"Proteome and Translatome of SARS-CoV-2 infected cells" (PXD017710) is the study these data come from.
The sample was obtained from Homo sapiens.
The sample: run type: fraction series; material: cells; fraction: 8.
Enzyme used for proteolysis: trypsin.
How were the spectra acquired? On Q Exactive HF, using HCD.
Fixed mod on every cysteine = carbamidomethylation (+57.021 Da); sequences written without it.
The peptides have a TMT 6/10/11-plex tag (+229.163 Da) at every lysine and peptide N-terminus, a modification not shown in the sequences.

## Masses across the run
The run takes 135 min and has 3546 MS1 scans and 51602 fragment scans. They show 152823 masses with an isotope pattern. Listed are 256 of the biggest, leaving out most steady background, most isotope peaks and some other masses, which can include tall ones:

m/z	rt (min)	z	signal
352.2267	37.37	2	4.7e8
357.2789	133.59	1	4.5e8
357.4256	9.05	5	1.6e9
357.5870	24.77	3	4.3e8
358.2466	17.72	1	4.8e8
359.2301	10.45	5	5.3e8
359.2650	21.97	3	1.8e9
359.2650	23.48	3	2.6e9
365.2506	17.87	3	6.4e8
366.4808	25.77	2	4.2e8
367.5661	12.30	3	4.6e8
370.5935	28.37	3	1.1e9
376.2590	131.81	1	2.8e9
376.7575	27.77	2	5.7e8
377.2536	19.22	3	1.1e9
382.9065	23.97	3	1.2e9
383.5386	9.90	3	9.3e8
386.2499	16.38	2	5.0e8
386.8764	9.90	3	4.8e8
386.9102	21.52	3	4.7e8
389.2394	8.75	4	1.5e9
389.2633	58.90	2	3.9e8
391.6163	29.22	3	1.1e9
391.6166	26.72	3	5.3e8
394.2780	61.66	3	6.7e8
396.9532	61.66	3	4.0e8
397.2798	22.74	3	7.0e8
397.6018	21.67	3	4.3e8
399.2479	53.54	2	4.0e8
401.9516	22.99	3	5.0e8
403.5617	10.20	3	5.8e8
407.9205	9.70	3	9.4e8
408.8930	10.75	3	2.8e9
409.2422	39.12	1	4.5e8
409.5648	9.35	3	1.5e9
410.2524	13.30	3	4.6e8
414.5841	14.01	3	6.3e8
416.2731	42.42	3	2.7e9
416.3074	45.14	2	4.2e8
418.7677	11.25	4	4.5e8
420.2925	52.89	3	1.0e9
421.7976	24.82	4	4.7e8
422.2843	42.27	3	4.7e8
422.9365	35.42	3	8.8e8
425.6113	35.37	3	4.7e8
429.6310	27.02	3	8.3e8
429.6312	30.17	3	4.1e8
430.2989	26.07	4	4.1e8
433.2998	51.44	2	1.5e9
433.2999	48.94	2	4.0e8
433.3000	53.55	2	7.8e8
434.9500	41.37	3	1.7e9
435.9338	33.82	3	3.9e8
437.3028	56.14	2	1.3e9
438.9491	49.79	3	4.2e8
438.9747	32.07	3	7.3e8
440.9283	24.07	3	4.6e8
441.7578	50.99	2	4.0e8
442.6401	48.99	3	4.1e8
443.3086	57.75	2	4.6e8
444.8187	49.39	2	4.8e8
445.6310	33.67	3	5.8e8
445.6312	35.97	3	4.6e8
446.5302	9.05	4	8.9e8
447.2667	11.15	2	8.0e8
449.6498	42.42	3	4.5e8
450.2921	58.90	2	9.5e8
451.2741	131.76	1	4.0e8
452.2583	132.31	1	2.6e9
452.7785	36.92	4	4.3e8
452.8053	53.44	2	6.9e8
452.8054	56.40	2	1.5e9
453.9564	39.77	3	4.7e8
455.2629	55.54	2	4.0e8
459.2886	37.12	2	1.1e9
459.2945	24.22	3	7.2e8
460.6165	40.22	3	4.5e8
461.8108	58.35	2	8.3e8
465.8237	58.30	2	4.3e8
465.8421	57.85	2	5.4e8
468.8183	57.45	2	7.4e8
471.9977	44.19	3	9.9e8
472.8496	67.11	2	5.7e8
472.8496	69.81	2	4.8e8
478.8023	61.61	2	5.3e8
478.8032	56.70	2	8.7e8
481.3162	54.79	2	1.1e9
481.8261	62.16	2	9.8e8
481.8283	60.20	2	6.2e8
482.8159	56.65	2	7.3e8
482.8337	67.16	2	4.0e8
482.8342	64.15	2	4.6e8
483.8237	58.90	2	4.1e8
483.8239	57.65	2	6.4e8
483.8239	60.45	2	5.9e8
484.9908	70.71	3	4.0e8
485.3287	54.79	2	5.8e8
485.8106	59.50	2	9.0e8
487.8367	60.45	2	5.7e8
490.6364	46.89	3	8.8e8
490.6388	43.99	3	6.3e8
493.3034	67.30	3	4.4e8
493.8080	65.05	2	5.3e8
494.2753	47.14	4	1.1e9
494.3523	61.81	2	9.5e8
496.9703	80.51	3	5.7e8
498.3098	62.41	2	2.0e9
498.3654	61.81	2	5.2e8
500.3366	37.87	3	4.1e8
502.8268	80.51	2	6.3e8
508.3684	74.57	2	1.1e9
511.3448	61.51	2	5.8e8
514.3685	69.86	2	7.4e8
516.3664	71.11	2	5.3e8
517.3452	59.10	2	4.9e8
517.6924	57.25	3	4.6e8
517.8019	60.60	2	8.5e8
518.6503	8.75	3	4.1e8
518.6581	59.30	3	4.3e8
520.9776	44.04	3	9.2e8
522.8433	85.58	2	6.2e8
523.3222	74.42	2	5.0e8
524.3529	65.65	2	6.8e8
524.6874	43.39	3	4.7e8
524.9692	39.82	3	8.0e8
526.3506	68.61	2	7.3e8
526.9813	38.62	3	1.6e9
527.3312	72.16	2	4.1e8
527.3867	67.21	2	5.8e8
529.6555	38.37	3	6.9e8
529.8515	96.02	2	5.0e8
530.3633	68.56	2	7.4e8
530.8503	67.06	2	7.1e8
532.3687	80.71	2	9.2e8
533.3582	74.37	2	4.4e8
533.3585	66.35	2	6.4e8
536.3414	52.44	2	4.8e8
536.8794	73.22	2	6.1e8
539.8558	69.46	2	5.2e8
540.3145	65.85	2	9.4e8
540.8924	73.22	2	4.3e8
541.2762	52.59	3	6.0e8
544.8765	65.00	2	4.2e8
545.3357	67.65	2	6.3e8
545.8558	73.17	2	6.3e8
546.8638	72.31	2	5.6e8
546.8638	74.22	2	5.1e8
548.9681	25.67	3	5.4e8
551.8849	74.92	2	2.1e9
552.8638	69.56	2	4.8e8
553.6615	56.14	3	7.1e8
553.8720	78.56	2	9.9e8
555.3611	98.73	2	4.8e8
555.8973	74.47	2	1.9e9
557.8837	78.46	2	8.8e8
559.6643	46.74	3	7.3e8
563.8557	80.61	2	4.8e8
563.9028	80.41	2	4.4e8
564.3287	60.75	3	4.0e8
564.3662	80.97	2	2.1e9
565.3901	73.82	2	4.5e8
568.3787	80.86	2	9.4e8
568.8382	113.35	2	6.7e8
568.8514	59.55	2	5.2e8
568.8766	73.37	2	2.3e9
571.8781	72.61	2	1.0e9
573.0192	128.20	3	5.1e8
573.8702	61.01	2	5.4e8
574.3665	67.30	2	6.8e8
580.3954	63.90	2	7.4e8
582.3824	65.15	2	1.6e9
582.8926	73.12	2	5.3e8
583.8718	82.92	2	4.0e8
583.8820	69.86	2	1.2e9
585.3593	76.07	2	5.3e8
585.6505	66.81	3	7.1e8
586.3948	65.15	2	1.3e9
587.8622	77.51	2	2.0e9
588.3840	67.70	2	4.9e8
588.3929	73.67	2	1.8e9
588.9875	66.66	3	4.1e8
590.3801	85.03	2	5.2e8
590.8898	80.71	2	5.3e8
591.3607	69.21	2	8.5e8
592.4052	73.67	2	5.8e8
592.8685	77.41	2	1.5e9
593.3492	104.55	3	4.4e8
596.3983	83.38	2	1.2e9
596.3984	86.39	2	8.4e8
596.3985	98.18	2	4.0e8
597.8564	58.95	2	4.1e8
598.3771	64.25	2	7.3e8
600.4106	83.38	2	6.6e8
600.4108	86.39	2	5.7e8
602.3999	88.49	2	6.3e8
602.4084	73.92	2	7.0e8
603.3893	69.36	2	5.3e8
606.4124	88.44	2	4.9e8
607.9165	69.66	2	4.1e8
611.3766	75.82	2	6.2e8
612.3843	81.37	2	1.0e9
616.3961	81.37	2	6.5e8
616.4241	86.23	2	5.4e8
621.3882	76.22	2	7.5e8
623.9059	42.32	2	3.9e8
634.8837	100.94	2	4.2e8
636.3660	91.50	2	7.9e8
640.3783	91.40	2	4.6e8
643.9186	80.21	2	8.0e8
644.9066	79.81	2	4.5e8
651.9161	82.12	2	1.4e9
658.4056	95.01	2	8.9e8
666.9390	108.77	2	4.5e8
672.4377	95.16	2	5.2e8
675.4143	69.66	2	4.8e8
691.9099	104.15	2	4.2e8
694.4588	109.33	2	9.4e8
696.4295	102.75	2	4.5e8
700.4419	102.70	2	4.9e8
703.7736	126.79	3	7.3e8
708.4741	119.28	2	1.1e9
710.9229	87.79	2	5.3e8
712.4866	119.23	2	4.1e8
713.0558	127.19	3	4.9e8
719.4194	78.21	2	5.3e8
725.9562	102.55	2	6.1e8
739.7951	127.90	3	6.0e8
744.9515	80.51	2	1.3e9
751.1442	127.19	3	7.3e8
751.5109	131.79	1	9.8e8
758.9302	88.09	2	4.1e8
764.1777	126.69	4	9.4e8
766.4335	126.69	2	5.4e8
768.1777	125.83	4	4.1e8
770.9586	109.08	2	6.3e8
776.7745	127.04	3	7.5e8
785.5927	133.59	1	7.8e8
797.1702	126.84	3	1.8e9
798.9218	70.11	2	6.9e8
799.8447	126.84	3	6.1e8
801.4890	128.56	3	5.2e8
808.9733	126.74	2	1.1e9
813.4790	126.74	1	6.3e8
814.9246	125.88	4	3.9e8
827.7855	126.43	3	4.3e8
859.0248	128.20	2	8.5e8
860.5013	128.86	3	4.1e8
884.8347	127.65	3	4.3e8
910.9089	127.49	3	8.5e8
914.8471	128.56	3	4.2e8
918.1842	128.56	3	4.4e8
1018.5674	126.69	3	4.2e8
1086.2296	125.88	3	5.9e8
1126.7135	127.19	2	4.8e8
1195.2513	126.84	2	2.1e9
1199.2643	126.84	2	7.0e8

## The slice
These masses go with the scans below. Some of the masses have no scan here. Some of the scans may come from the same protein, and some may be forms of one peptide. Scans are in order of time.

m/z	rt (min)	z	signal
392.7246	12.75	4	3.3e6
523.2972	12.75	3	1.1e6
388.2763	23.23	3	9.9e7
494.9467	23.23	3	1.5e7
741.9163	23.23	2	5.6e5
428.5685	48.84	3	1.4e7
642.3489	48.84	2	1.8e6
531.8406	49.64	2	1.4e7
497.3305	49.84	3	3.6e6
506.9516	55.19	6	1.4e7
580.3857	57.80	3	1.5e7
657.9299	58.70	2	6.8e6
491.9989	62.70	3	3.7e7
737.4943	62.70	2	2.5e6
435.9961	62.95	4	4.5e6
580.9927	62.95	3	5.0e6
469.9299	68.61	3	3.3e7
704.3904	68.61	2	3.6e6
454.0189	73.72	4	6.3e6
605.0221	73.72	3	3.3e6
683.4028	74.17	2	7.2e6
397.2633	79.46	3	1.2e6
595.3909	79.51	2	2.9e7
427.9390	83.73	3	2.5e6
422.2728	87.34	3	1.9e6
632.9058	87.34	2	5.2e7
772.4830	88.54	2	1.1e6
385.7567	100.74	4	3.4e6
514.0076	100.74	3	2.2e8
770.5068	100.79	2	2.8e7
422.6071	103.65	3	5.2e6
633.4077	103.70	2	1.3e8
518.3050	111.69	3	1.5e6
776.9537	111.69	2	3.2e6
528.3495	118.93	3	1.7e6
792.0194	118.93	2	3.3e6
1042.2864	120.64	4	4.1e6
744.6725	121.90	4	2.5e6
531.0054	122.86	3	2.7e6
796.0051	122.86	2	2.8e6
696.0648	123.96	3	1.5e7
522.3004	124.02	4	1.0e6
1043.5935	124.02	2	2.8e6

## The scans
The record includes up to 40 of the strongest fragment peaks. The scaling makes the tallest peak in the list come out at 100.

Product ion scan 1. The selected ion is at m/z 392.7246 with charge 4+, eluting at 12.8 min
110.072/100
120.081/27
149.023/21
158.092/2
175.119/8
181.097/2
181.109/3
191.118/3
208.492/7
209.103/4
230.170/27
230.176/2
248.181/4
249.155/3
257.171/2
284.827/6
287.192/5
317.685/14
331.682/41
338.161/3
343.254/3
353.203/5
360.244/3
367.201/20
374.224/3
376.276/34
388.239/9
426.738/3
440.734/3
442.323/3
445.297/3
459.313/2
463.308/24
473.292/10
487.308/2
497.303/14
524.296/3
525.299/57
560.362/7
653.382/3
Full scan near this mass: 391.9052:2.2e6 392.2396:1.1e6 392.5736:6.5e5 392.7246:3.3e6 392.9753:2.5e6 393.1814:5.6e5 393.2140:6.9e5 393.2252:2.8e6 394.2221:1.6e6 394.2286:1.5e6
Fragment annotation: 376.276 -> y1 +K, 463.308 -> y2 +S, 560.362 -> y3 +P, 287.192 -> b1 +G, 388.239 -> b2 +T, 525.299 -> b3 +H, 331.682 -> b4 2+ +H, 367.201 -> b5 2+ +A, 440.734 -> b6 2+ +F, 445.297 -> y2-H2O, 360.244 -> a2, 497.303 -> a3, 181.109 -> internal HA-CO, 209.103 -> internal HA, 110.072 -> immonium H, 120.081 -> immonium F, 230.170 -> cleaved tag
ID: GTHHAFQPSK
Confidence in the match: 99%

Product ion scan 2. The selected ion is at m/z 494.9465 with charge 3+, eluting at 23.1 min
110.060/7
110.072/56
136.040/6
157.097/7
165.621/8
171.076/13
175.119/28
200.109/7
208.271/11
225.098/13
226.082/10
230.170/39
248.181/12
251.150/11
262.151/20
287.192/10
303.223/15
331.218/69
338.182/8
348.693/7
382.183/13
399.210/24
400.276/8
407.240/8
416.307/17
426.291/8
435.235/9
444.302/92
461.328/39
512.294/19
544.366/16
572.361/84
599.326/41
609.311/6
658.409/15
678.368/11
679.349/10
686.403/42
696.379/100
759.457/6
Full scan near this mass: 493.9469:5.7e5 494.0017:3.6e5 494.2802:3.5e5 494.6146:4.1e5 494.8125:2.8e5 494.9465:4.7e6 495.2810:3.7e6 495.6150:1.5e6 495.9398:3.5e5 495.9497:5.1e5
Fragment annotation: 175.119 -> y1 +R, 262.151 -> y2 +S, 399.210 -> y3 +H, 200.109 -> y3 2+, 512.294 -> y4 +L, 599.326 -> y5 +S, 696.379 -> y6 +P, 348.693 -> y6 2+, 331.218 -> b1 +T, 444.302 -> b2 +L, 572.361 -> b3 +Q, 686.403 -> b4 +N, 382.183 -> y3-NH3, 678.368 -> y6-H2O, 679.349 -> y6-NH3, 426.291 -> b2-H2O, 303.223 -> a1, 416.307 -> a2, 544.366 -> a3, 658.409 -> a4, 225.098 -> internal HS, 251.150 -> internal LH, 338.182 -> internal SLH, 435.235 -> internal PSLH, 110.072 -> immonium H, 230.170 -> cleaved tag
ID: TLQNTPSLHSR
Confidence in the match: 99%

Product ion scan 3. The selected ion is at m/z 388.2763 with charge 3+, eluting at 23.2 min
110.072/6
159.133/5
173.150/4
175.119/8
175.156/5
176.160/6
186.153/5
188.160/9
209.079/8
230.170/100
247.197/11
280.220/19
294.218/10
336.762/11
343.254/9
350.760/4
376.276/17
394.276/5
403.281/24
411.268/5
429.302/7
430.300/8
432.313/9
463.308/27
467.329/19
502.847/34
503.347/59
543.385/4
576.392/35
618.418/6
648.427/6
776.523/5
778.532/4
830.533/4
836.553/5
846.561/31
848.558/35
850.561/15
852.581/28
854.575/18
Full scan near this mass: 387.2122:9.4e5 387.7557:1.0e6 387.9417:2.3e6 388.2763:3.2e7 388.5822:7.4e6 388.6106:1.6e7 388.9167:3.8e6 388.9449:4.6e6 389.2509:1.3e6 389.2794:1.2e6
Fragment annotation: no assignments
ID: none found

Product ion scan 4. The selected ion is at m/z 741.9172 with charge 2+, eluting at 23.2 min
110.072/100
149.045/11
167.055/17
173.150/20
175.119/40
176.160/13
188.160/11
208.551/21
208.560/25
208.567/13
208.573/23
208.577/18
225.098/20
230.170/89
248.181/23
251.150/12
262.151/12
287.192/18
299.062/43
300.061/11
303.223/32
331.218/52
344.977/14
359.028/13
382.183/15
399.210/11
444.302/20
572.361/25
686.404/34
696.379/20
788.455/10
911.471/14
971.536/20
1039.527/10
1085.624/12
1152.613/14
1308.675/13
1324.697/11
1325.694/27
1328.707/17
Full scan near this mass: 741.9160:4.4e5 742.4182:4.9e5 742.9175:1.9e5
The same neutral mass as scan 2, in a different charge state and at about the same time. Recurring here: that scan's b1, b2, b3, b4, y1, y2, y3 and y6.
Fragment annotation: 175.119 -> y1 +R, 262.151 -> y2 +S, 399.210 -> y3 +H, 696.379 -> y6 +PSL, 911.471 -> y8 +NT, 1039.527 -> y9 +Q, 1152.613 -> y10 +L, 331.218 -> b1 +T, 444.302 -> b2 +L, 572.361 -> b3 +Q, 686.404 -> b4 +N, 971.536 -> b7 +TPS, 382.183 -> y3-NH3, 303.223 -> a1, 225.098 -> internal HS, 251.150 -> internal LH, 110.072 -> immonium H, 230.170 -> cleaved tag
ID: TLQNTPSLHSR
Confidence in the match: 99%

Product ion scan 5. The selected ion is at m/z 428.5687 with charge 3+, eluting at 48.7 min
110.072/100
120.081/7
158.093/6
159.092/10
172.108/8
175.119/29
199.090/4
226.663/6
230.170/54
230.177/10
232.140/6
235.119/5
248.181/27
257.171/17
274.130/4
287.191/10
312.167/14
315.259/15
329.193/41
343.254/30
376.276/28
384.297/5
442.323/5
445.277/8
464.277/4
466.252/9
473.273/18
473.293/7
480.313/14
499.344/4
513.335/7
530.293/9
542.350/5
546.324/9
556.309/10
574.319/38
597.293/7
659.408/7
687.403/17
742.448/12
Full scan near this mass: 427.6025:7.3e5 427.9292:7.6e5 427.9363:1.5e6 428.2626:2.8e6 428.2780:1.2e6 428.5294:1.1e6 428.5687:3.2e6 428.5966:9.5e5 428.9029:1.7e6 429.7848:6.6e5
Fragment annotation: 175.119 -> y1 +R, 232.140 -> y2 +G, 329.193 -> y3 +P, 466.252 -> y4 +H, 597.293 -> y5 +M, 287.191 -> b1 +G, 473.273 -> b2 +W, 574.319 -> b3 +T, 687.403 -> b4 +L, 158.093 -> y1-NH3, 312.167 -> y3-NH3, 556.309 -> b3-H2O, 445.277 -> a2, 546.324 -> a3, 659.408 -> a4, 235.119 -> internal HP, 110.072 -> immonium H, 159.092 -> immonium W, 230.170 -> cleaved tag
ID: GWTLMHPGR
Confidence in the match: 99%

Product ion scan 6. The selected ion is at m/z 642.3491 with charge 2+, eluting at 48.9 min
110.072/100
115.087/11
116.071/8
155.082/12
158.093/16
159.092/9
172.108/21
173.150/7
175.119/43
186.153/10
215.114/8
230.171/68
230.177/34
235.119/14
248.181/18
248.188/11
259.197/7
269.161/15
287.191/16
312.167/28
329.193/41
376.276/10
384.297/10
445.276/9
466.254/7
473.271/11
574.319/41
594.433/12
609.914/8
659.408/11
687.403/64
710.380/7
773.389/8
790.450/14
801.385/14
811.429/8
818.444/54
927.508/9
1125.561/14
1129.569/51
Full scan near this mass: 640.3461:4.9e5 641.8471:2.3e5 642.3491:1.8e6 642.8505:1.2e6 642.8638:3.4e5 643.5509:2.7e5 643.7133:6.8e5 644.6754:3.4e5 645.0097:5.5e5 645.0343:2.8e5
Same neutral mass as scan 5, at another charge and at about the same time. Shared peaks include that scan's b1, b2, b3, b4, y1, y3 and y4.
Fragment annotation: 175.119 -> y1 +R, 329.193 -> y3 +PG, 466.254 -> y4 +H, 710.380 -> y6 +LM, 811.429 -> y7 +T, 287.191 -> b1 +G, 473.271 -> b2 +W, 574.319 -> b3 +T, 687.403 -> b4 +L, 818.444 -> b5 +M, 158.093 -> y1-NH3, 215.114 -> y2-NH3, 312.167 -> y3-NH3, 259.197 -> a1, 445.276 -> a2, 659.408 -> a4, 790.450 -> a5, 155.082 -> internal PG, 235.119 -> internal HP, 110.072 -> immonium H, 159.092 -> immonium W, 230.171 -> cleaved tag
ID: GWTLMHPGR
Confidence in the match: 99%

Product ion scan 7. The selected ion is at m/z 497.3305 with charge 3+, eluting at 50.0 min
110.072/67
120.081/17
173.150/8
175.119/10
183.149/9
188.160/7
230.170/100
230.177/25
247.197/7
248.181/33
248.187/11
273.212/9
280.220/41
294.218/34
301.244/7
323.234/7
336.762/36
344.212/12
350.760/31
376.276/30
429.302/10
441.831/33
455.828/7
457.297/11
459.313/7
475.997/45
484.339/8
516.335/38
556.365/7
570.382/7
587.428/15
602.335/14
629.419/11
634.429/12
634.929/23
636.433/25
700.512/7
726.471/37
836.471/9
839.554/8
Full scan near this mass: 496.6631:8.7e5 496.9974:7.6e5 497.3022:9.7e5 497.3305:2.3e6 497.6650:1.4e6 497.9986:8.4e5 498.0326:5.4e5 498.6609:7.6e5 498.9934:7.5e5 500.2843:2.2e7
Fragment annotation: 376.276 -> y1 +K, 587.428 -> b1 +K, 294.218 -> b1 2+, 700.512 -> b2 +L, 350.760 -> b2 2+, 455.828 -> b4 2+ +PI, 484.339 -> b5 2+ +G, 459.313 -> y2-CH4SO, 516.335 -> y3-CH4SO, 629.419 -> y4-CH4SO, 726.471 -> y5-CH4SO, 839.554 -> y6-CH4SO, 475.997 -> p-CH4SO 3+, 230.170 -> cleaved tag
ID: KLPIGM[Oxidation]K
Confidence in the match: 98%

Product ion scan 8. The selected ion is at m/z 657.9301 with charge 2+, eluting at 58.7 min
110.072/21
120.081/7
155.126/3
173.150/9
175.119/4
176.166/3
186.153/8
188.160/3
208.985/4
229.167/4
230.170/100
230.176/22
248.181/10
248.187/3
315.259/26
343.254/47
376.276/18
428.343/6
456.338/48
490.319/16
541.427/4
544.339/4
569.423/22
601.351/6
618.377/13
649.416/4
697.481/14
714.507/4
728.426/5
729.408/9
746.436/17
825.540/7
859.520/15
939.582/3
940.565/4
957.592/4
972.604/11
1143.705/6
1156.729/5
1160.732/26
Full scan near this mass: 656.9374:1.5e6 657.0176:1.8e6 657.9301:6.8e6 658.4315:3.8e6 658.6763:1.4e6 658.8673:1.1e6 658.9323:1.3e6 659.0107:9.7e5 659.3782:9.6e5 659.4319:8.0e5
Fragment annotation: 376.276 -> y1 +K, 490.319 -> y2 +N, 618.377 -> y3 +Q, 746.436 -> y4 +Q, 859.520 -> y5 +I, 972.604 -> y6 +L, 343.254 -> b1 +L, 456.338 -> b2 +L, 569.423 -> b3 +I, 697.481 -> b4 +Q, 825.540 -> b5 +Q, 939.582 -> b6 +N, 601.351 -> y3-NH3, 728.426 -> y4-H2O, 729.408 -> y4-NH3, 315.259 -> a1, 428.343 -> a2, 541.427 -> a3, 649.416 -> p-NH3 2+, 230.170 -> cleaved tag
ID: LLIQQNK
Confidence in the match: 60%
Could also be: LLLQQNK (35%)
I/L variants: identical fragment masses.

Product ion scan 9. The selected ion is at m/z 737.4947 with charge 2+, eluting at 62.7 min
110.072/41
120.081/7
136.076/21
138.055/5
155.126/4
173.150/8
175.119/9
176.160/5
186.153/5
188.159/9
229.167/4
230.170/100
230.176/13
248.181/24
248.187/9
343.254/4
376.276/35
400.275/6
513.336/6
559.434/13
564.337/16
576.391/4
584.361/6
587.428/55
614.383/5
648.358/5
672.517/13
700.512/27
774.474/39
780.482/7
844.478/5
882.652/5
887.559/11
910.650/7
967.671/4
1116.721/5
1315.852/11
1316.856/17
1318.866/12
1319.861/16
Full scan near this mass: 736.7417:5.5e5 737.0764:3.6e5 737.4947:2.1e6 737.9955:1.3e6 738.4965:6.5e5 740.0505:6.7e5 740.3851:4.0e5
Relative to scan 7, this peptide measures about 15.99 Da lighter. The peaks in common include scan 7's b1, b2 and y1.
Fragment annotation: 376.276 -> y1 +K, 564.337 -> y3 +GM, 774.474 -> y5 +PI, 887.559 -> y6 +L, 587.428 -> b1 +K, 700.512 -> b2 +L, 910.650 -> b4 +PI, 967.671 -> b5 +G, 559.434 -> a1, 672.517 -> a2, 882.652 -> a4, 230.170 -> cleaved tag
ID: KLPIGMK
Confidence in the match: 99%

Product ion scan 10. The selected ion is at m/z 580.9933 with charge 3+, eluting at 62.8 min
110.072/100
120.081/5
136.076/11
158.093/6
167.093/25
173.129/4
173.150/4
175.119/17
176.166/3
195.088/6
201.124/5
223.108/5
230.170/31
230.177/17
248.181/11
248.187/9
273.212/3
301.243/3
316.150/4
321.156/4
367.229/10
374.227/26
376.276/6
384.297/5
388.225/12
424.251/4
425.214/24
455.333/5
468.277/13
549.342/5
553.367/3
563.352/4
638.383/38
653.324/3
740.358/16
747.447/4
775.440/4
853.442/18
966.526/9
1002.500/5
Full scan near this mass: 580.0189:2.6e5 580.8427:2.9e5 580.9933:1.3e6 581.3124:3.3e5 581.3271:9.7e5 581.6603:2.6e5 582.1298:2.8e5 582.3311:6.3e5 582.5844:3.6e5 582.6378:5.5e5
Fragment annotation: 175.119 -> y1 +R, 425.214 -> y3 +SY, 653.324 -> y5 +LD, 740.358 -> y6 +S, 853.442 -> y7 +L, 966.526 -> y8 +L, 367.229 -> b1 +H, 468.277 -> b2 +T, 638.383 -> b4 +LG, 775.440 -> b5 +H, 388.225 -> b5 2+, 158.093 -> y1-NH3, 321.156 -> y2-NH3, 563.352 -> b3-H2O, 553.367 -> a3, 747.447 -> a5, 167.093 -> internal GH-CO, 173.129 -> internal LS-CO, 195.088 -> internal GH, 201.124 -> internal LS, 316.150 -> internal SLD, 110.072 -> immonium H, 136.076 -> immonium Y, 230.170 -> cleaved tag
ID: HTLGHLLSLDSYR
Confidence in the match: 99%

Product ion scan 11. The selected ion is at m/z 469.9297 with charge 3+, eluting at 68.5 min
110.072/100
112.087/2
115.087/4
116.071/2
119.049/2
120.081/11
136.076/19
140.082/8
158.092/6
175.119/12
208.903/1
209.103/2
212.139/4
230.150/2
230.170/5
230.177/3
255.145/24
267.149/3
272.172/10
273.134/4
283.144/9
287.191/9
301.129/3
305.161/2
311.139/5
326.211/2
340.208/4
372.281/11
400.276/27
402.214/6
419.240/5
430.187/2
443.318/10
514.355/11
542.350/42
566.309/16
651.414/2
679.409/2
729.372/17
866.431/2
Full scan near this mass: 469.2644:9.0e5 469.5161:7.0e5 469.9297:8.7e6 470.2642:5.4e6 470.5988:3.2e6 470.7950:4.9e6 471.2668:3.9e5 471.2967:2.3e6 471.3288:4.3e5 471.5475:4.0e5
Fragment annotation: 175.119 -> y1 +R, 272.172 -> y2 +P, 419.240 -> y3 +F, 566.309 -> y4 +F, 729.372 -> y5 +Y, 866.431 -> y6 +H, 287.191 -> b1 +G, 400.276 -> b2 +L, 542.350 -> b4 +AA, 679.409 -> b5 +H, 340.208 -> b5 2+, 158.092 -> y1-NH3, 255.145 -> y2-NH3, 402.214 -> y3-NH3, 372.281 -> a2, 443.318 -> a3, 514.355 -> a4, 651.414 -> a5, 209.103 -> internal AH, 273.134 -> internal HY-CO, 283.144 -> internal YF-CO, 301.129 -> internal HY, 311.139 -> internal YF, 110.072 -> immonium H, 112.087 -> immonium R-NH3, 120.081 -> immonium F, 136.076 -> immonium Y, 230.170 -> cleaved tag
ID: GLAAHYFFPR
Confidence in the match: 99%

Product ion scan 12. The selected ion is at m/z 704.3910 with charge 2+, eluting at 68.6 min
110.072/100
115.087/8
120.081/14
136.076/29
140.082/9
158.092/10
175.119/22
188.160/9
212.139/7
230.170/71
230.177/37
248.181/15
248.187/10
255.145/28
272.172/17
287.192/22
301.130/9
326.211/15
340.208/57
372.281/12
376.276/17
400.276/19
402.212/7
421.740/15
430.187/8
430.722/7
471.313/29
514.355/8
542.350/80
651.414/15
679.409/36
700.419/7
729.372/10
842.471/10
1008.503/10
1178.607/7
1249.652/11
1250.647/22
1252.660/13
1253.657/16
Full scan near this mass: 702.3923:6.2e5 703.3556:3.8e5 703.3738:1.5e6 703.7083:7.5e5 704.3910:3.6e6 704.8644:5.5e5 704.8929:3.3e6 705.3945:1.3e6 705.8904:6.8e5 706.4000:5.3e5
Same neutral mass as scan 11, at another charge and at about the same time. Shared peaks include scan 11's b1, b2, b4, b5, b5 2+, y1, y2 and y5.
Fragment annotation: 175.119 -> y1 +R, 272.172 -> y2 +P, 729.372 -> y5 +YFF, 1008.503 -> y8 +AAH, 287.192 -> b1 +G, 400.276 -> b2 +L, 471.313 -> b3 +A, 542.350 -> b4 +A, 679.409 -> b5 +H, 340.208 -> b5 2+, 842.471 -> b6 +Y, 421.740 -> b6 2+, 158.092 -> y1-NH3, 255.145 -> y2-NH3, 402.212 -> y3-NH3, 372.281 -> a2, 514.355 -> a4, 651.414 -> a5, 301.130 -> internal HY, 110.072 -> immonium H, 120.081 -> immonium F, 136.076 -> immonium Y, 230.170 -> cleaved tag
ID: GLAAHYFFPR
Confidence in the match: 99%

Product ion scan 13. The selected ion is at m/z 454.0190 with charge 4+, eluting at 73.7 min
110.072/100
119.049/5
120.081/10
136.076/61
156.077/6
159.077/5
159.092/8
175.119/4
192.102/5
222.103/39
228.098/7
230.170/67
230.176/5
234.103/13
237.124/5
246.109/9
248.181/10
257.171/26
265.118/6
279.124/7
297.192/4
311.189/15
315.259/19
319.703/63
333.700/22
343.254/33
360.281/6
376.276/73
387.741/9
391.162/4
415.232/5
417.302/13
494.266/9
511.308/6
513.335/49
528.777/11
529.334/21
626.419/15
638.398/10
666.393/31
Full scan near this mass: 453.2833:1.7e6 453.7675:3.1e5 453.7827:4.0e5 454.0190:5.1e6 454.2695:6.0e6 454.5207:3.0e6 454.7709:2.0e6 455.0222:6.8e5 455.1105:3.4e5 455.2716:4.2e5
Fragment annotation: 376.276 -> y1 +K, 513.335 -> y2 +H, 257.171 -> y2 2+, 626.419 -> y3 +L, 343.254 -> b1 +I, 529.334 -> b2 +W, 666.393 -> b3 +H, 333.700 -> b3 2+, 415.232 -> b4 2+ +Y, 494.266 -> b6 2+ +TG, 528.777 -> b7-H2O 2+, 315.259 -> a1, 638.398 -> a3, 159.077 -> internal TG, 228.098 -> internal TGS-H2O, 237.124 -> internal YT-CO, 246.109 -> internal TGS, 265.118 -> internal YT, 110.072 -> immonium H, 136.076 -> immonium Y, 159.092 -> immonium W, 230.170 -> cleaved tag
ID: IWHYTGSILHK
Confidence in the match: 99%

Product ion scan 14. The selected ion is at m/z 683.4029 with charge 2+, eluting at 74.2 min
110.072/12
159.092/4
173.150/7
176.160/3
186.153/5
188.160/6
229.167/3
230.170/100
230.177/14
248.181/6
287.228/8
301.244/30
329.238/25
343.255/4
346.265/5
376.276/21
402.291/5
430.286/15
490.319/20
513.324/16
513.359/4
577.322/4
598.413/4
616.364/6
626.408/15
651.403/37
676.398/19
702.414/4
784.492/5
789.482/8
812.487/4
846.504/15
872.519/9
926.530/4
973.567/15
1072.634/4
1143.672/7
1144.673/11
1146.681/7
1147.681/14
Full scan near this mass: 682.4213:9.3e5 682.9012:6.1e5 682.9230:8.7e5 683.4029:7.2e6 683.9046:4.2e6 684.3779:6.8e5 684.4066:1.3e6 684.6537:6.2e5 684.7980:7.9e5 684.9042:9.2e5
Fragment annotation: 376.276 -> y1 +K, 490.319 -> y2 +N, 676.398 -> y3 +W, 789.482 -> y4 +L, 329.238 -> b1 +V, 430.286 -> b2 +T, 577.322 -> b3 +M[Oxidation], 872.519 -> y5-CH4SO, 973.567 -> y6-CH4SO, 513.324 -> b3-CH4SO, 626.408 -> b4-CH4SO, 812.487 -> b5-CH4SO, 926.530 -> b6-CH4SO, 301.244 -> a1, 402.291 -> a2, 651.403 -> p-CH4SO 2+, 159.092 -> immonium W, 230.170 -> cleaved tag
ID: VTM[Oxidation]LWNK
Confidence in the match: 99%

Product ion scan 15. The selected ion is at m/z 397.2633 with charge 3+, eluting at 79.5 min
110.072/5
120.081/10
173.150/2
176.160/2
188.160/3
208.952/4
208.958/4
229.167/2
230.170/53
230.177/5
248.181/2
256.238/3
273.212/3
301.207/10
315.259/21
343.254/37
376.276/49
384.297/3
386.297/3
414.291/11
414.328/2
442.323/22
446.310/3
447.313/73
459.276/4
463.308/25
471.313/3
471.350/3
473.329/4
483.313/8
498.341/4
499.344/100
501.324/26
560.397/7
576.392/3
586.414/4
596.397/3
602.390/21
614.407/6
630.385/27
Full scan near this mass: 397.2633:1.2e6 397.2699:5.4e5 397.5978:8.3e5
Fragment annotation: 376.276 -> y1 +K, 447.313 -> y2 +A, 560.397 -> y3 +I, 343.254 -> b1 +I, 442.323 -> b2 +V, 499.344 -> b3 +G, 630.385 -> b4 +M, 315.259 -> a1, 414.328 -> a2, 471.350 -> a3, 602.390 -> a4, 230.170 -> cleaved tag
ID: IVGMIAK
Confidence in the match: 99%

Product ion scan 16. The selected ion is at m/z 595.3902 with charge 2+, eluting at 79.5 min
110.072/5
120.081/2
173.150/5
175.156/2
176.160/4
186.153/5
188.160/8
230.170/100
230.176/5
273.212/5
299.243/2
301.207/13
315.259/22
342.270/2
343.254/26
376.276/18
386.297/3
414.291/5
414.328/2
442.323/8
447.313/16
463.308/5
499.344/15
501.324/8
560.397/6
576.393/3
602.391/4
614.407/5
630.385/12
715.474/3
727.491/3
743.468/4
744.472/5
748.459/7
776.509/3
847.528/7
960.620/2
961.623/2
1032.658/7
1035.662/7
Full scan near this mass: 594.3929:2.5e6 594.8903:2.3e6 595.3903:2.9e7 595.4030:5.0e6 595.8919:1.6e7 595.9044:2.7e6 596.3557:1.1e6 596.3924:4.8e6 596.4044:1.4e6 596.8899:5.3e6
Same neutral mass as scan 15, at another charge and at about the same time. The peaks in common include scan 15's b1, b2, b3, b4, y1, y2 and y3.
Fragment annotation: 376.276 -> y1 +K, 447.313 -> y2 +A, 560.397 -> y3 +I, 748.459 -> y5 +GM, 847.528 -> y6 +V, 343.254 -> b1 +I, 442.323 -> b2 +V, 499.344 -> b3 +G, 630.385 -> b4 +M, 743.468 -> b5 +I, 315.259 -> a1, 414.328 -> a2, 602.391 -> a4, 715.474 -> a5, 230.170 -> cleaved tag
ID: IVGMIAK
Confidence in the match: 99%

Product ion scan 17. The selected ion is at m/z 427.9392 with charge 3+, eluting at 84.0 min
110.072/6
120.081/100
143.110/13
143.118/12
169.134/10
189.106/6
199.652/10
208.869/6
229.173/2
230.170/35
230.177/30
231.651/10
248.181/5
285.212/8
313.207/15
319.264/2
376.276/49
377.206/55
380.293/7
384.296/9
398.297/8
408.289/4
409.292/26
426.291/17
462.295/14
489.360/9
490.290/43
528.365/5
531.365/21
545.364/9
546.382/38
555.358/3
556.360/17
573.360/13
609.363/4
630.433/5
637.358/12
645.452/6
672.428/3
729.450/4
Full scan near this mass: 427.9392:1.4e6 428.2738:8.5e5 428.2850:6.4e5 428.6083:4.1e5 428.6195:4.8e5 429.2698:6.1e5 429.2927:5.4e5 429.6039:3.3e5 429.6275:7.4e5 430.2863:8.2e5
Fragment annotation: 376.276 -> y1 +K, 489.360 -> y2 +I, 546.382 -> y3 +G, 645.452 -> y4 +V, 377.206 -> b1 +M[Oxidation], 490.290 -> b2 +I, 637.358 -> b3 +F, 426.291 -> b2-CH4SO, 573.360 -> b3-CH4SO, 672.428 -> b4-CH4SO, 729.450 -> b5-CH4SO, 462.295 -> a2, 609.363 -> a3, 120.081 -> immonium F, 230.170 -> cleaved tag
ID: M[Oxidation]IFVGIK
Confidence in the match: 99%

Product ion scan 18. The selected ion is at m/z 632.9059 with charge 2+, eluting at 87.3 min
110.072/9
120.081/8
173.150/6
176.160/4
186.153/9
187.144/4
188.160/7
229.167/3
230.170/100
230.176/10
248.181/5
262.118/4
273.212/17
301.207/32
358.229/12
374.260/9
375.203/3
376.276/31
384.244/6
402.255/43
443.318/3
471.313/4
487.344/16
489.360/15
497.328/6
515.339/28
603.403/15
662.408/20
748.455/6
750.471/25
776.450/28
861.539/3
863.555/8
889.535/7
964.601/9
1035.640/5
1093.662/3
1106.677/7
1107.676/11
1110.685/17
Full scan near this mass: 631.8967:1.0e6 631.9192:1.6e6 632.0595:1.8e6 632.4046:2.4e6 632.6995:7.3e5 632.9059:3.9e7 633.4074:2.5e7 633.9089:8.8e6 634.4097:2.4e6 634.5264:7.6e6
Fragment annotation: 376.276 -> y1 +K, 489.360 -> y2 +L, 603.403 -> y3 +N, 750.471 -> y4 +F, 863.555 -> y5 +I, 964.601 -> y6 +T, 301.207 -> b1 +A, 402.255 -> b2 +T, 515.339 -> b3 +I, 662.408 -> b4 +F, 776.450 -> b5 +N, 889.535 -> b6 +L, 384.244 -> b2-H2O, 497.328 -> b3-H2O, 273.212 -> a1, 374.260 -> a2, 487.344 -> a3, 748.455 -> a5, 861.539 -> a6, 262.118 -> internal FN, 375.203 -> internal IFN, 120.081 -> immonium F, 230.170 -> cleaved tag
ID: ATIFNLK
Confidence in the match: 99%

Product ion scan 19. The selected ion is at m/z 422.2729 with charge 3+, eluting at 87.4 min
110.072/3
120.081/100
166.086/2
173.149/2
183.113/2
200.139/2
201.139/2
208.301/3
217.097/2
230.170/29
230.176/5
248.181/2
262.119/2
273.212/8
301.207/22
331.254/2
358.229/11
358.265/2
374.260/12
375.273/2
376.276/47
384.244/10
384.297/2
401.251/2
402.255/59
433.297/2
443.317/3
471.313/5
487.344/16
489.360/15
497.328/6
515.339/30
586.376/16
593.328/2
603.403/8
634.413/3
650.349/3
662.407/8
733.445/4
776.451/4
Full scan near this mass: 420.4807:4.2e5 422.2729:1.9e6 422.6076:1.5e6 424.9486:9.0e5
The same neutral mass as scan 18, at another charge and at about the same time. Shared peaks include scan 18's b1, b2, b3, b4, b5, y1, y2 and y3.
Fragment annotation: 376.276 -> y1 +K, 489.360 -> y2 +L, 603.403 -> y3 +N, 301.207 -> b1 +A, 402.255 -> b2 +T, 515.339 -> b3 +I, 662.407 -> b4 +F, 776.451 -> b5 +N, 358.265 -> y1-H2O, 586.376 -> y3-NH3, 733.445 -> y4-NH3, 384.244 -> b2-H2O, 497.328 -> b3-H2O, 273.212 -> a1, 374.260 -> a2, 487.344 -> a3, 634.413 -> a4, 262.119 -> internal FN, 120.081 -> immonium F, 230.170 -> cleaved tag
ID: ATIFNLK
Confidence in the match: 99%

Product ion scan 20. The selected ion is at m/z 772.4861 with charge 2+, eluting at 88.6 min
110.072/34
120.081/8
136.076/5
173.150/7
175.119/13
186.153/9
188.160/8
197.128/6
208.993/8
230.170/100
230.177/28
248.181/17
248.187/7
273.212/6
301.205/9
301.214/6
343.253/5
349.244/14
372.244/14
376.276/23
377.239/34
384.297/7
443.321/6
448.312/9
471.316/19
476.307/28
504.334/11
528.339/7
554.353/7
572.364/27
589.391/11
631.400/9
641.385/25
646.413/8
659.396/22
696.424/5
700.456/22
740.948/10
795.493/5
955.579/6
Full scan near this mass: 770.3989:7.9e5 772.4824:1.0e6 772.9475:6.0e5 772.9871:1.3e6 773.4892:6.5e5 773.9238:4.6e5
Fragment annotation: 376.276 -> y1 +K, 504.334 -> y2 +Q, 700.456 -> y4 +PV, 955.579 -> y7 +GPT, 377.239 -> b1 +F, 476.307 -> b2 +V, 589.391 -> b3 +L, 646.413 -> b4 +G, 349.244 -> a1, 448.312 -> a2, 120.081 -> immonium F, 230.170 -> cleaved tag
ID: FVLGPTPVQK
Confidence in the match: 99%

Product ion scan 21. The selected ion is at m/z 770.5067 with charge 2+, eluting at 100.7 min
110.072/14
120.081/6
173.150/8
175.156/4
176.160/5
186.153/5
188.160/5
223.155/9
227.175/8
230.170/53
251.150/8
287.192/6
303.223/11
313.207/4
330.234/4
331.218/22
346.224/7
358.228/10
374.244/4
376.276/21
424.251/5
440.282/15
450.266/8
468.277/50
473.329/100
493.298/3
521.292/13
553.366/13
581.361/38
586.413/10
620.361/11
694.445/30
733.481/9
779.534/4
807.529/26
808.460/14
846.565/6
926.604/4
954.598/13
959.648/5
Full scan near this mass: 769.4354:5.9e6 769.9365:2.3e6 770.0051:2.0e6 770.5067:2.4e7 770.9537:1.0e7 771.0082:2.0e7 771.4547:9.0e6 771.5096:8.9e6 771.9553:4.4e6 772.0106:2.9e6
Fragment annotation: 376.276 -> y1 +K, 473.329 -> y2 +P, 586.413 -> y3 +L, 733.481 -> y4 +F, 846.565 -> y5 +L, 959.648 -> y6 +L, 331.218 -> b1 +T, 468.277 -> b2 +H, 581.361 -> b3 +I, 694.445 -> b4 +L, 807.529 -> b5 +L, 954.598 -> b6 +F, 450.266 -> b2-H2O, 303.223 -> a1, 440.282 -> a2, 553.366 -> a3, 779.534 -> a5, 926.604 -> a6, 223.155 -> internal HI-CO, 227.175 -> internal IL, 251.150 -> internal HI, 374.244 -> internal LLF, 110.072 -> immonium H, 120.081 -> immonium F, 230.170 -> cleaved tag
ID: THILLFLPK
Confidence in the match: 99%

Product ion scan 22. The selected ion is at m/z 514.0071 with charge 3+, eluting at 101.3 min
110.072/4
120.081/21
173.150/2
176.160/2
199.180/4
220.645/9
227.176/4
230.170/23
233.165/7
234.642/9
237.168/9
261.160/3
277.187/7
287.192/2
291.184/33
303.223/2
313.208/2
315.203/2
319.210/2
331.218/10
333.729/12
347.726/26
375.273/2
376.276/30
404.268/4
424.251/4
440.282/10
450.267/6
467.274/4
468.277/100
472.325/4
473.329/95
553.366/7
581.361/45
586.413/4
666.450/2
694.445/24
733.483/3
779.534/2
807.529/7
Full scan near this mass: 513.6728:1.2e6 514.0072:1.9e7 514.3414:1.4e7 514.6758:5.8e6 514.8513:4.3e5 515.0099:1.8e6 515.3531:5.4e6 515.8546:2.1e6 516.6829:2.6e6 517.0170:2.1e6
The same neutral mass as scan 21, in a different charge state. Recurring here: that scan's b2, b3, b4, b5, y1, y2, y3 and y4.
Fragment annotation: 376.276 -> y1 +K, 473.329 -> y2 +P, 237.168 -> y2 2+, 586.413 -> y3 +L, 733.483 -> y4 +F, 331.218 -> b1 +T, 468.277 -> b2 +H, 234.642 -> b2 2+, 581.361 -> b3 +I, 291.184 -> b3 2+, 694.445 -> b4 +L, 347.726 -> b4 2+, 807.529 -> b5 +L, 404.268 -> b5 2+, 450.267 -> b2-H2O, 303.223 -> a1, 440.282 -> a2, 553.366 -> a3, 666.450 -> a4, 779.534 -> a5, 199.180 -> internal IL-CO, 227.176 -> internal IL, 233.165 -> internal LF-CO, 261.160 -> internal LF, 110.072 -> immonium H, 120.081 -> immonium F, 230.170 -> cleaved tag
ID: THILLFLPK
Confidence in the match: 99%

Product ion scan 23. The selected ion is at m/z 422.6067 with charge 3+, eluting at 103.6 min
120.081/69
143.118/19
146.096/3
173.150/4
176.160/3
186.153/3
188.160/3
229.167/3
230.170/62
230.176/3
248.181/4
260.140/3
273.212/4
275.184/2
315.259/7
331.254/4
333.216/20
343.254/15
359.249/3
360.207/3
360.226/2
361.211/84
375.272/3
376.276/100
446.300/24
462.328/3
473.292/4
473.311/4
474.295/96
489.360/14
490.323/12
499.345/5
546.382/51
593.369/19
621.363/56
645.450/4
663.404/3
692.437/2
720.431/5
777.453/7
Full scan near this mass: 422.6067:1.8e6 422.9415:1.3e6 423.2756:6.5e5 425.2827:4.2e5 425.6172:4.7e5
Relative to scan 17, the neutral mass is about 16.00 Da lighter. Recurring here: that scan's y1, y2, y3 and y4. Shifted by that mass: that scan's b1 to 361.211, b2 to 474.295, b3 to 621.363.
Fragment annotation: 376.276 -> y1 +K, 489.360 -> y2 +I, 546.382 -> y3 +G, 645.450 -> y4 +V, 361.211 -> b1 +M, 474.295 -> b2 +I, 621.363 -> b3 +F, 720.431 -> b4 +V, 777.453 -> b5 +G, 359.249 -> y1-NH3, 333.216 -> a1, 446.300 -> a2, 593.369 -> a3, 692.437 -> a4, 360.226 -> internal IFV, 120.081 -> immonium F, 230.170 -> cleaved tag
ID: MIFVGIK
Confidence in the match: 99%

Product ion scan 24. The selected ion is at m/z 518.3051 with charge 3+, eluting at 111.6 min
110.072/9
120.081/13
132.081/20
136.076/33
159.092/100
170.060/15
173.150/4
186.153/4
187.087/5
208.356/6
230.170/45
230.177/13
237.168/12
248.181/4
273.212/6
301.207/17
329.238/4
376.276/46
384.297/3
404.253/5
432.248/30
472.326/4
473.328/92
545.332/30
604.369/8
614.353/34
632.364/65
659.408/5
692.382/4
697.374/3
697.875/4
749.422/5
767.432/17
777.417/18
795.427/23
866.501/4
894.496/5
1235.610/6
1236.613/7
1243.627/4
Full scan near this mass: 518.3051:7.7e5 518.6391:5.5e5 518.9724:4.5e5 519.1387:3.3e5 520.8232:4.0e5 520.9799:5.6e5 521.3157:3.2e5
Fragment annotation: 376.276 -> y1 +K, 473.328 -> y2 +P, 237.168 -> y2 2+, 659.408 -> y3 +W, 301.207 -> b1 +A, 432.248 -> b2 +M, 545.332 -> b3 +L, 632.364 -> b4 +S, 795.427 -> b5 +Y, 894.496 -> b6 +V, 614.353 -> b4-H2O, 777.417 -> b5-H2O, 273.212 -> a1, 404.253 -> a2, 604.369 -> a4, 767.432 -> a5, 866.501 -> a6, 136.076 -> immonium Y, 159.092 -> immonium W, 230.170 -> cleaved tag
ID: AMLSYVWPK
Confidence in the match: 99%

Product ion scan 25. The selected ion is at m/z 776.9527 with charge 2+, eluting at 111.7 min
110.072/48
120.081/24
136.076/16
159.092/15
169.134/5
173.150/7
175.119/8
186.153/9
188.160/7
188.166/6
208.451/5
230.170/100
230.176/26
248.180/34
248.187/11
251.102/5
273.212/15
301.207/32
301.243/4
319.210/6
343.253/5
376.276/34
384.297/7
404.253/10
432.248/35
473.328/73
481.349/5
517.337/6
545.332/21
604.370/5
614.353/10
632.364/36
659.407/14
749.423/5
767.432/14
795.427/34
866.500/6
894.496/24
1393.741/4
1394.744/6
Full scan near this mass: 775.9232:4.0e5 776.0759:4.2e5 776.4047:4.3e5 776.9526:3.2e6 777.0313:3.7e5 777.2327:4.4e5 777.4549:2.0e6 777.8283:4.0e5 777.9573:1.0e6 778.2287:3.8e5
The same neutral mass as scan 24, at another charge and at about the same time. Recurring here: scan 24's b2, b3, b4, b5, b6, y1, y2 and y3.
Fragment annotation: 376.276 -> y1 +K, 473.328 -> y2 +P, 659.407 -> y3 +W, 301.207 -> b1 +A, 432.248 -> b2 +M, 545.332 -> b3 +L, 632.364 -> b4 +S, 795.427 -> b5 +Y, 894.496 -> b6 +V, 614.353 -> b4-H2O, 273.212 -> a1, 404.253 -> a2, 517.337 -> a3, 604.370 -> a4, 767.432 -> a5, 866.500 -> a6, 251.102 -> internal SY, 136.076 -> immonium Y, 159.092 -> immonium W, 230.170 -> cleaved tag
ID: AMLSYVWPK
Confidence in the match: 99%

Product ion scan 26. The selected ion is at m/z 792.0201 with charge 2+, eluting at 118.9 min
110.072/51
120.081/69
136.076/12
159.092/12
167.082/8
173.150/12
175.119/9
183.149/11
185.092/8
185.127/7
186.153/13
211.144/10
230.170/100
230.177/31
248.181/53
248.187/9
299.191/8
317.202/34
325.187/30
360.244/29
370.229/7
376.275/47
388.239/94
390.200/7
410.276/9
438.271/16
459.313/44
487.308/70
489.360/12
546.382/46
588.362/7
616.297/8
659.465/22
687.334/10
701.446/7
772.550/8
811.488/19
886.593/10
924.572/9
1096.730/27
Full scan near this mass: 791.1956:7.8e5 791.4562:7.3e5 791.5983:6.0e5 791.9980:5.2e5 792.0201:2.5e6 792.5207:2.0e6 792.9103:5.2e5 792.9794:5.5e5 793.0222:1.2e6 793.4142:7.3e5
Fragment annotation: 376.275 -> y1 +K, 489.360 -> y2 +L, 546.382 -> y3 +G, 659.465 -> y4 +I, 772.550 -> y5 +L, 886.593 -> y6 +N, 1096.730 -> y8 +PL, 317.202 -> b1 +S, 388.239 -> b2 +A, 487.308 -> b3 +V, 811.488 -> b6 +PLN, 924.572 -> b7 +L, 370.229 -> b2-H2O, 360.244 -> a2, 459.313 -> a3, 183.149 -> internal PL-CO, 211.144 -> internal PL, 325.187 -> internal PLN, 438.271 -> internal PLNL, 230.170 -> cleaved tag
ID: SAVPLNLIGLK
Confidence in the match: 99%

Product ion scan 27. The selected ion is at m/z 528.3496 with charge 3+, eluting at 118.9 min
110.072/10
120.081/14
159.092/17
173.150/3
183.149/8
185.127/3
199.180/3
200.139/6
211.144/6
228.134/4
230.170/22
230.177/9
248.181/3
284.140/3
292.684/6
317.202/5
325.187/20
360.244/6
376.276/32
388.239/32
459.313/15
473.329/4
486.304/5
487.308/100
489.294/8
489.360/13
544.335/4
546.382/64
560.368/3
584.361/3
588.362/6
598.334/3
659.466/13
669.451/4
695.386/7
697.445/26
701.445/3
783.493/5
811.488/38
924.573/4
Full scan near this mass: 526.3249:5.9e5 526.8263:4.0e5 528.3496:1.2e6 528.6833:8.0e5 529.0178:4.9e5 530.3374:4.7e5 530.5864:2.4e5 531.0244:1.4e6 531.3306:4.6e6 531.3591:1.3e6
The same neutral mass as scan 26, in a different charge state and at about the same time. Shared peaks include that scan's b2, b3, b6, b7, y1, y2, y3 and y4.
Fragment annotation: 376.276 -> y1 +K, 489.360 -> y2 +L, 546.382 -> y3 +G, 659.466 -> y4 +I, 317.202 -> b1 +S, 388.239 -> b2 +A, 487.308 -> b3 +V, 584.361 -> b4 +P, 697.445 -> b5 +L, 811.488 -> b6 +N, 924.573 -> b7 +L, 360.244 -> a2, 459.313 -> a3, 669.451 -> a5, 783.493 -> a6, 183.149 -> internal PL-CO, 200.139 -> internal LN-CO, 211.144 -> internal PL, 228.134 -> internal LN, 325.187 -> internal PLN, 230.170 -> cleaved tag
ID: SAVPLNLIGLK
Confidence in the match: 99%

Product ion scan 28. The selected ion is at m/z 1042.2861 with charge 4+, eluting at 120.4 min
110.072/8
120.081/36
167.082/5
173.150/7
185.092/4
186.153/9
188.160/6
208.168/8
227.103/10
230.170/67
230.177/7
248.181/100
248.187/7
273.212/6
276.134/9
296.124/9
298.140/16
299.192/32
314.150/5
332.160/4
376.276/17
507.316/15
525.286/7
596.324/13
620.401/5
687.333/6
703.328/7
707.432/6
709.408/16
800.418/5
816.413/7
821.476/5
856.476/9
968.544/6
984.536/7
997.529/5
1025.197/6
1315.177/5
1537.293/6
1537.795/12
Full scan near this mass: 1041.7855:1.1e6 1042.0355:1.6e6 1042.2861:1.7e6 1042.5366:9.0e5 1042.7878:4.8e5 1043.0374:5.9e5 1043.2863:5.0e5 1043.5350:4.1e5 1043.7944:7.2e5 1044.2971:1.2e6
Fragment annotation: no assignments
ID: no confident match

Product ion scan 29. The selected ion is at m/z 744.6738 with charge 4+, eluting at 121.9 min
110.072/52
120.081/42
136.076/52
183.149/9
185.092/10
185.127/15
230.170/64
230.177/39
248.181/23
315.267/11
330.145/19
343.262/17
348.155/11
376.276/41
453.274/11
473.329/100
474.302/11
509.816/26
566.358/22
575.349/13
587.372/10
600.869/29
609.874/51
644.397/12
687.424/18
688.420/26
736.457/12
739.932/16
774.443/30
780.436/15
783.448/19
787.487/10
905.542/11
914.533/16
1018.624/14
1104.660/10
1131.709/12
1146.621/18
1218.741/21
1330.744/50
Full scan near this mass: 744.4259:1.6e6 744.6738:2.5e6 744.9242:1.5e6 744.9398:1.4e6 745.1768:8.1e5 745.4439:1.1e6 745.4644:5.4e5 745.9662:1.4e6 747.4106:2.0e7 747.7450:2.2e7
Fragment annotation: 376.276 -> y1 +K, 473.329 -> y2 +P, 587.372 -> y3 +N, 688.420 -> y4 +T, 787.487 -> y5 +V, 905.542 -> b6, 453.274 -> b6 2+, 1018.624 -> b7 +L, 509.816 -> b7 2+, 1131.709 -> b8 +L, 566.358 -> b8 2+, 1218.741 -> b9 +S, 609.874 -> b9 2+, 739.932 -> b11 2+ +PY, 783.448 -> b12 2+ +S, 600.869 -> b9-H2O 2+, 774.443 -> b12-H2O 2+, 185.092 -> internal SP, 185.127 -> internal IA, 330.145 -> internal SPY-H2O, 348.155 -> internal SPY, 136.076 -> immonium Y, 230.170 -> cleaved tag
ID: RYTIAALLSPYSYSTTAVVTNPK with an M+1 precursor
Confidence in the match: 99%

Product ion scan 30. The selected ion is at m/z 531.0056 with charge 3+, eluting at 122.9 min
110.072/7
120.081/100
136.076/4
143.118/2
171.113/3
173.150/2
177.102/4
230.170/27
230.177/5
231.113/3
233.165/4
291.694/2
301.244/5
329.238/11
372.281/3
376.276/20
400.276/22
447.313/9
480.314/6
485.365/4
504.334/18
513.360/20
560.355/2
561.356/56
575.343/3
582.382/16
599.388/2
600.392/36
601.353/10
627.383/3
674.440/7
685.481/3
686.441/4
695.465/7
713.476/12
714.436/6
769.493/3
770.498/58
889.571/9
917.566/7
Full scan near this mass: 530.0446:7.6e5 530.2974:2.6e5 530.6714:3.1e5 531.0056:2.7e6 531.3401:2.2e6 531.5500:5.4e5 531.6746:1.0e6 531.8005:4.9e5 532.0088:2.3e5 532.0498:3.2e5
Fragment annotation: 376.276 -> y1 +K, 447.313 -> y2 +A, 504.334 -> y3 +G, 561.356 -> y4 +G, 674.440 -> y5 +L, 329.238 -> b1 +V, 400.276 -> b2 +A, 513.360 -> b3 +I, 600.392 -> b4 +S, 713.476 -> b5 +L, 770.498 -> b6 +G, 917.566 -> b7 +F, 582.382 -> b4-H2O, 695.465 -> b5-H2O, 301.244 -> a1, 372.281 -> a2, 485.365 -> a3, 685.481 -> a5, 889.571 -> a7, 143.118 -> internal LG-CO, 171.113 -> internal LG, 120.081 -> immonium F, 230.170 -> cleaved tag
ID: VAISLGFLGGAK
Confidence in the match: 99%

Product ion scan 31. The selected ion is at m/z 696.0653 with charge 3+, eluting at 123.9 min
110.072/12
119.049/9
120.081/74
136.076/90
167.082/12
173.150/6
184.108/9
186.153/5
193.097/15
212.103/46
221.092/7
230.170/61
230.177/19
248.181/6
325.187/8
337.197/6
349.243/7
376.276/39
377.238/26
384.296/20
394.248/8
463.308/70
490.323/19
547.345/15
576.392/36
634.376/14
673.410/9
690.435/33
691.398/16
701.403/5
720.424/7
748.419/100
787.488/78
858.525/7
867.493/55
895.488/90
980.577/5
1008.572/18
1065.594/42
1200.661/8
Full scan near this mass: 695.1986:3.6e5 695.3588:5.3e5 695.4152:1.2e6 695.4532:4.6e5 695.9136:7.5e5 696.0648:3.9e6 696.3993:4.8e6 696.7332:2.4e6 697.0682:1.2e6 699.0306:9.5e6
Fragment annotation: 376.276 -> y1 +K, 463.308 -> y2 +S, 576.392 -> y3 +L, 690.435 -> y4 +N, 787.488 -> y5 +P, 394.248 -> y5 2+, 858.525 -> y6 +A, 377.238 -> b1 +F, 490.323 -> b2 +L, 547.345 -> b3 +G, 634.376 -> b4 +S, 691.398 -> b5 +G, 748.419 -> b6 +G, 895.488 -> b7 +F, 1008.572 -> b8 +I, 1065.594 -> b9 +G, 673.410 -> y4-NH3, 349.243 -> a1, 720.424 -> a6, 867.493 -> a7, 980.577 -> a8, 184.108 -> internal PN-CO, 193.097 -> internal GY-CO, 212.103 -> internal PN, 221.092 -> internal GY, 325.187 -> internal PNL, 120.081 -> immonium F, 136.076 -> immonium Y, 230.170 -> cleaved tag
ID: FLGSGGFIGYAPNLSK
Confidence in the match: 99%

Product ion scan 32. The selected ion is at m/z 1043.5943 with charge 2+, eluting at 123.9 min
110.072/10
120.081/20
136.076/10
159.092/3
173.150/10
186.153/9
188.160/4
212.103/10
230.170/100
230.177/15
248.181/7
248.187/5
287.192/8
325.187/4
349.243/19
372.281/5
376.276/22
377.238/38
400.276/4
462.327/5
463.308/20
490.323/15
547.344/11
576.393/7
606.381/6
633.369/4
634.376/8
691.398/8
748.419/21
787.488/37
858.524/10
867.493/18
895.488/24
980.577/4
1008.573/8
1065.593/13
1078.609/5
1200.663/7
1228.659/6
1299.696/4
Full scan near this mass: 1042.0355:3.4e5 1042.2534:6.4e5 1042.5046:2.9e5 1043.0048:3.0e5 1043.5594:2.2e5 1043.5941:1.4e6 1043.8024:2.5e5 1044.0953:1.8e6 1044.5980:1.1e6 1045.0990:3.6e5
Same neutral mass as scan 31, at another charge and at about the same time. The peaks in common include scan 31's b7, b8, b9, y1, y2, y3, y5 and y6.
Fragment annotation: 376.276 -> y1 +K, 463.308 -> y2 +S, 576.393 -> y3 +L, 787.488 -> y5 +PN, 858.524 -> y6 +A, 1078.609 -> y8 +GY, 377.238 -> b1 +F, 490.323 -> b2 +L, 547.344 -> b3 +G, 634.376 -> b4 +S, 691.398 -> b5 +G, 748.419 -> b6 +G, 895.488 -> b7 +F, 1008.573 -> b8 +I, 1065.593 -> b9 +G, 1228.659 -> b10 +Y, 1299.696 -> b11 +A, 349.243 -> a1, 462.327 -> a2, 606.381 -> a4, 867.493 -> a7, 980.577 -> a8, 1200.663 -> a10, 212.103 -> internal PN, 325.187 -> internal PNL, 120.081 -> immonium F, 136.076 -> immonium Y, 230.170 -> cleaved tag
ID: FLGSGGFIGYAPNLSK
Confidence in the match: 99%

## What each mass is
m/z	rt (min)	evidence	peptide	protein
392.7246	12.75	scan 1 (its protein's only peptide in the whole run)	GTHHAFQPSK	USP19 (rests on one peptide)
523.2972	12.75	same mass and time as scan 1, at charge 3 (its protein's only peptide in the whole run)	GTHHAFQPSK	USP19 (rests on one peptide)
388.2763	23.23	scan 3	unknown	-
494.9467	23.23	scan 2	TLQNTPSLHSR	PEX16
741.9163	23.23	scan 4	TLQNTPSLHSR	PEX16
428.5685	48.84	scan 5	GWTLMHPGR	PLOD1
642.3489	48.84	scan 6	GWTLMHPGR	PLOD1
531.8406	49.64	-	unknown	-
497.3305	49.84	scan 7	KLPIGM[Oxidation]K	AP3B1
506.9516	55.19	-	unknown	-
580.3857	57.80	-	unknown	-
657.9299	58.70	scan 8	LLIQQNK (I or L uncertain)	PLOD1 (or a close relative)
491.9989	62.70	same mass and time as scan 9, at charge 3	KLPIGMK	AP3B1
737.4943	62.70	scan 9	KLPIGMK	AP3B1
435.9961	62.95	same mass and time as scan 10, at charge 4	HTLGHLLSLDSYR	PLOD1
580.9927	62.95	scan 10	HTLGHLLSLDSYR	PLOD1
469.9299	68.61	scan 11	GLAAHYFFPR	AP3B1
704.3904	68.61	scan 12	GLAAHYFFPR	AP3B1
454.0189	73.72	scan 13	IWHYTGSILHK	EIF2A
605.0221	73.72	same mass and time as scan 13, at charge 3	IWHYTGSILHK	EIF2A
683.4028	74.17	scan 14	VTM[Oxidation]LWNK	EIF2A
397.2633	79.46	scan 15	IVGMIAK	AP3B1
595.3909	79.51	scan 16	IVGMIAK	AP3B1
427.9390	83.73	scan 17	M[Oxidation]IFVGIK	CYCS
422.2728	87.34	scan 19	ATIFNLK	EIF2A
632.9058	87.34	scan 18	ATIFNLK	EIF2A
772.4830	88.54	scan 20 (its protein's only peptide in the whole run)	FVLGPTPVQK	FRS2 (rests on one peptide)
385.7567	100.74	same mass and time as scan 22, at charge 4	THILLFLPK	P4HB
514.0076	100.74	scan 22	THILLFLPK	P4HB
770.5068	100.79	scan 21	THILLFLPK	P4HB
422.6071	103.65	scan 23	MIFVGIK	CYCS
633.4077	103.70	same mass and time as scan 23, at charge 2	MIFVGIK	CYCS
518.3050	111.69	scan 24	AMLSYVWPK	ABCB7
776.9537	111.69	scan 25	AMLSYVWPK	ABCB7
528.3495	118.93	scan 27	SAVPLNLIGLK	PSAT1
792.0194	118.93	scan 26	SAVPLNLIGLK	PSAT1
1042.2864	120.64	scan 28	unknown	-
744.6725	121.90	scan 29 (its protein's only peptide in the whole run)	RYTIAALLSPYSYSTTAVVTNPK with an M+1 precursor	TTR (rests on one peptide)
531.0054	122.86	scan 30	VAISLGFLGGAK	ABCB7
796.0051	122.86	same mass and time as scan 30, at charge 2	VAISLGFLGGAK	ABCB7
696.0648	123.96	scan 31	FLGSGGFIGYAPNLSK	PLOD1
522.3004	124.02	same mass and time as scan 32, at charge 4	FLGSGGFIGYAPNLSK	PLOD1
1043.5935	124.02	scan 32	FLGSGGFIGYAPNLSK	PLOD1

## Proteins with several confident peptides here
- Scans 5, 6, 8, 10, 31 and 32: 4 peptides of Procollagen-lysine,2-oxoglutarate 5-dioxygenase 1 (PLOD1, Q02809). These scans cover residues 151-166, 395-401, 500-512 and 695-703 of its 727 residues. 1 of the peptides could also come from a close relative.
- Scans 7, 9, 11, 12, 15 and 16: 3 peptides of AP-3 complex subunit beta-1 (AP3B1, O00203). These scans cover residues 66-72, 881-890 and 923-929 of its 1094 residues.
- Scans 13, 14, 18 and 19: 3 peptides of Eukaryotic translation initiation factor 2A (EIF2A, Q9BY44). These scans cover residues 224-230, 299-305 and 389-399 of its 585 residues.
- Scans 24, 25 and 30: 2 peptides of Iron-sulfur clusters transporter ABCB7, mitochondrial (ABCB7, O75027). These scans cover residues 123-131 and 140-151 of its 752 residues.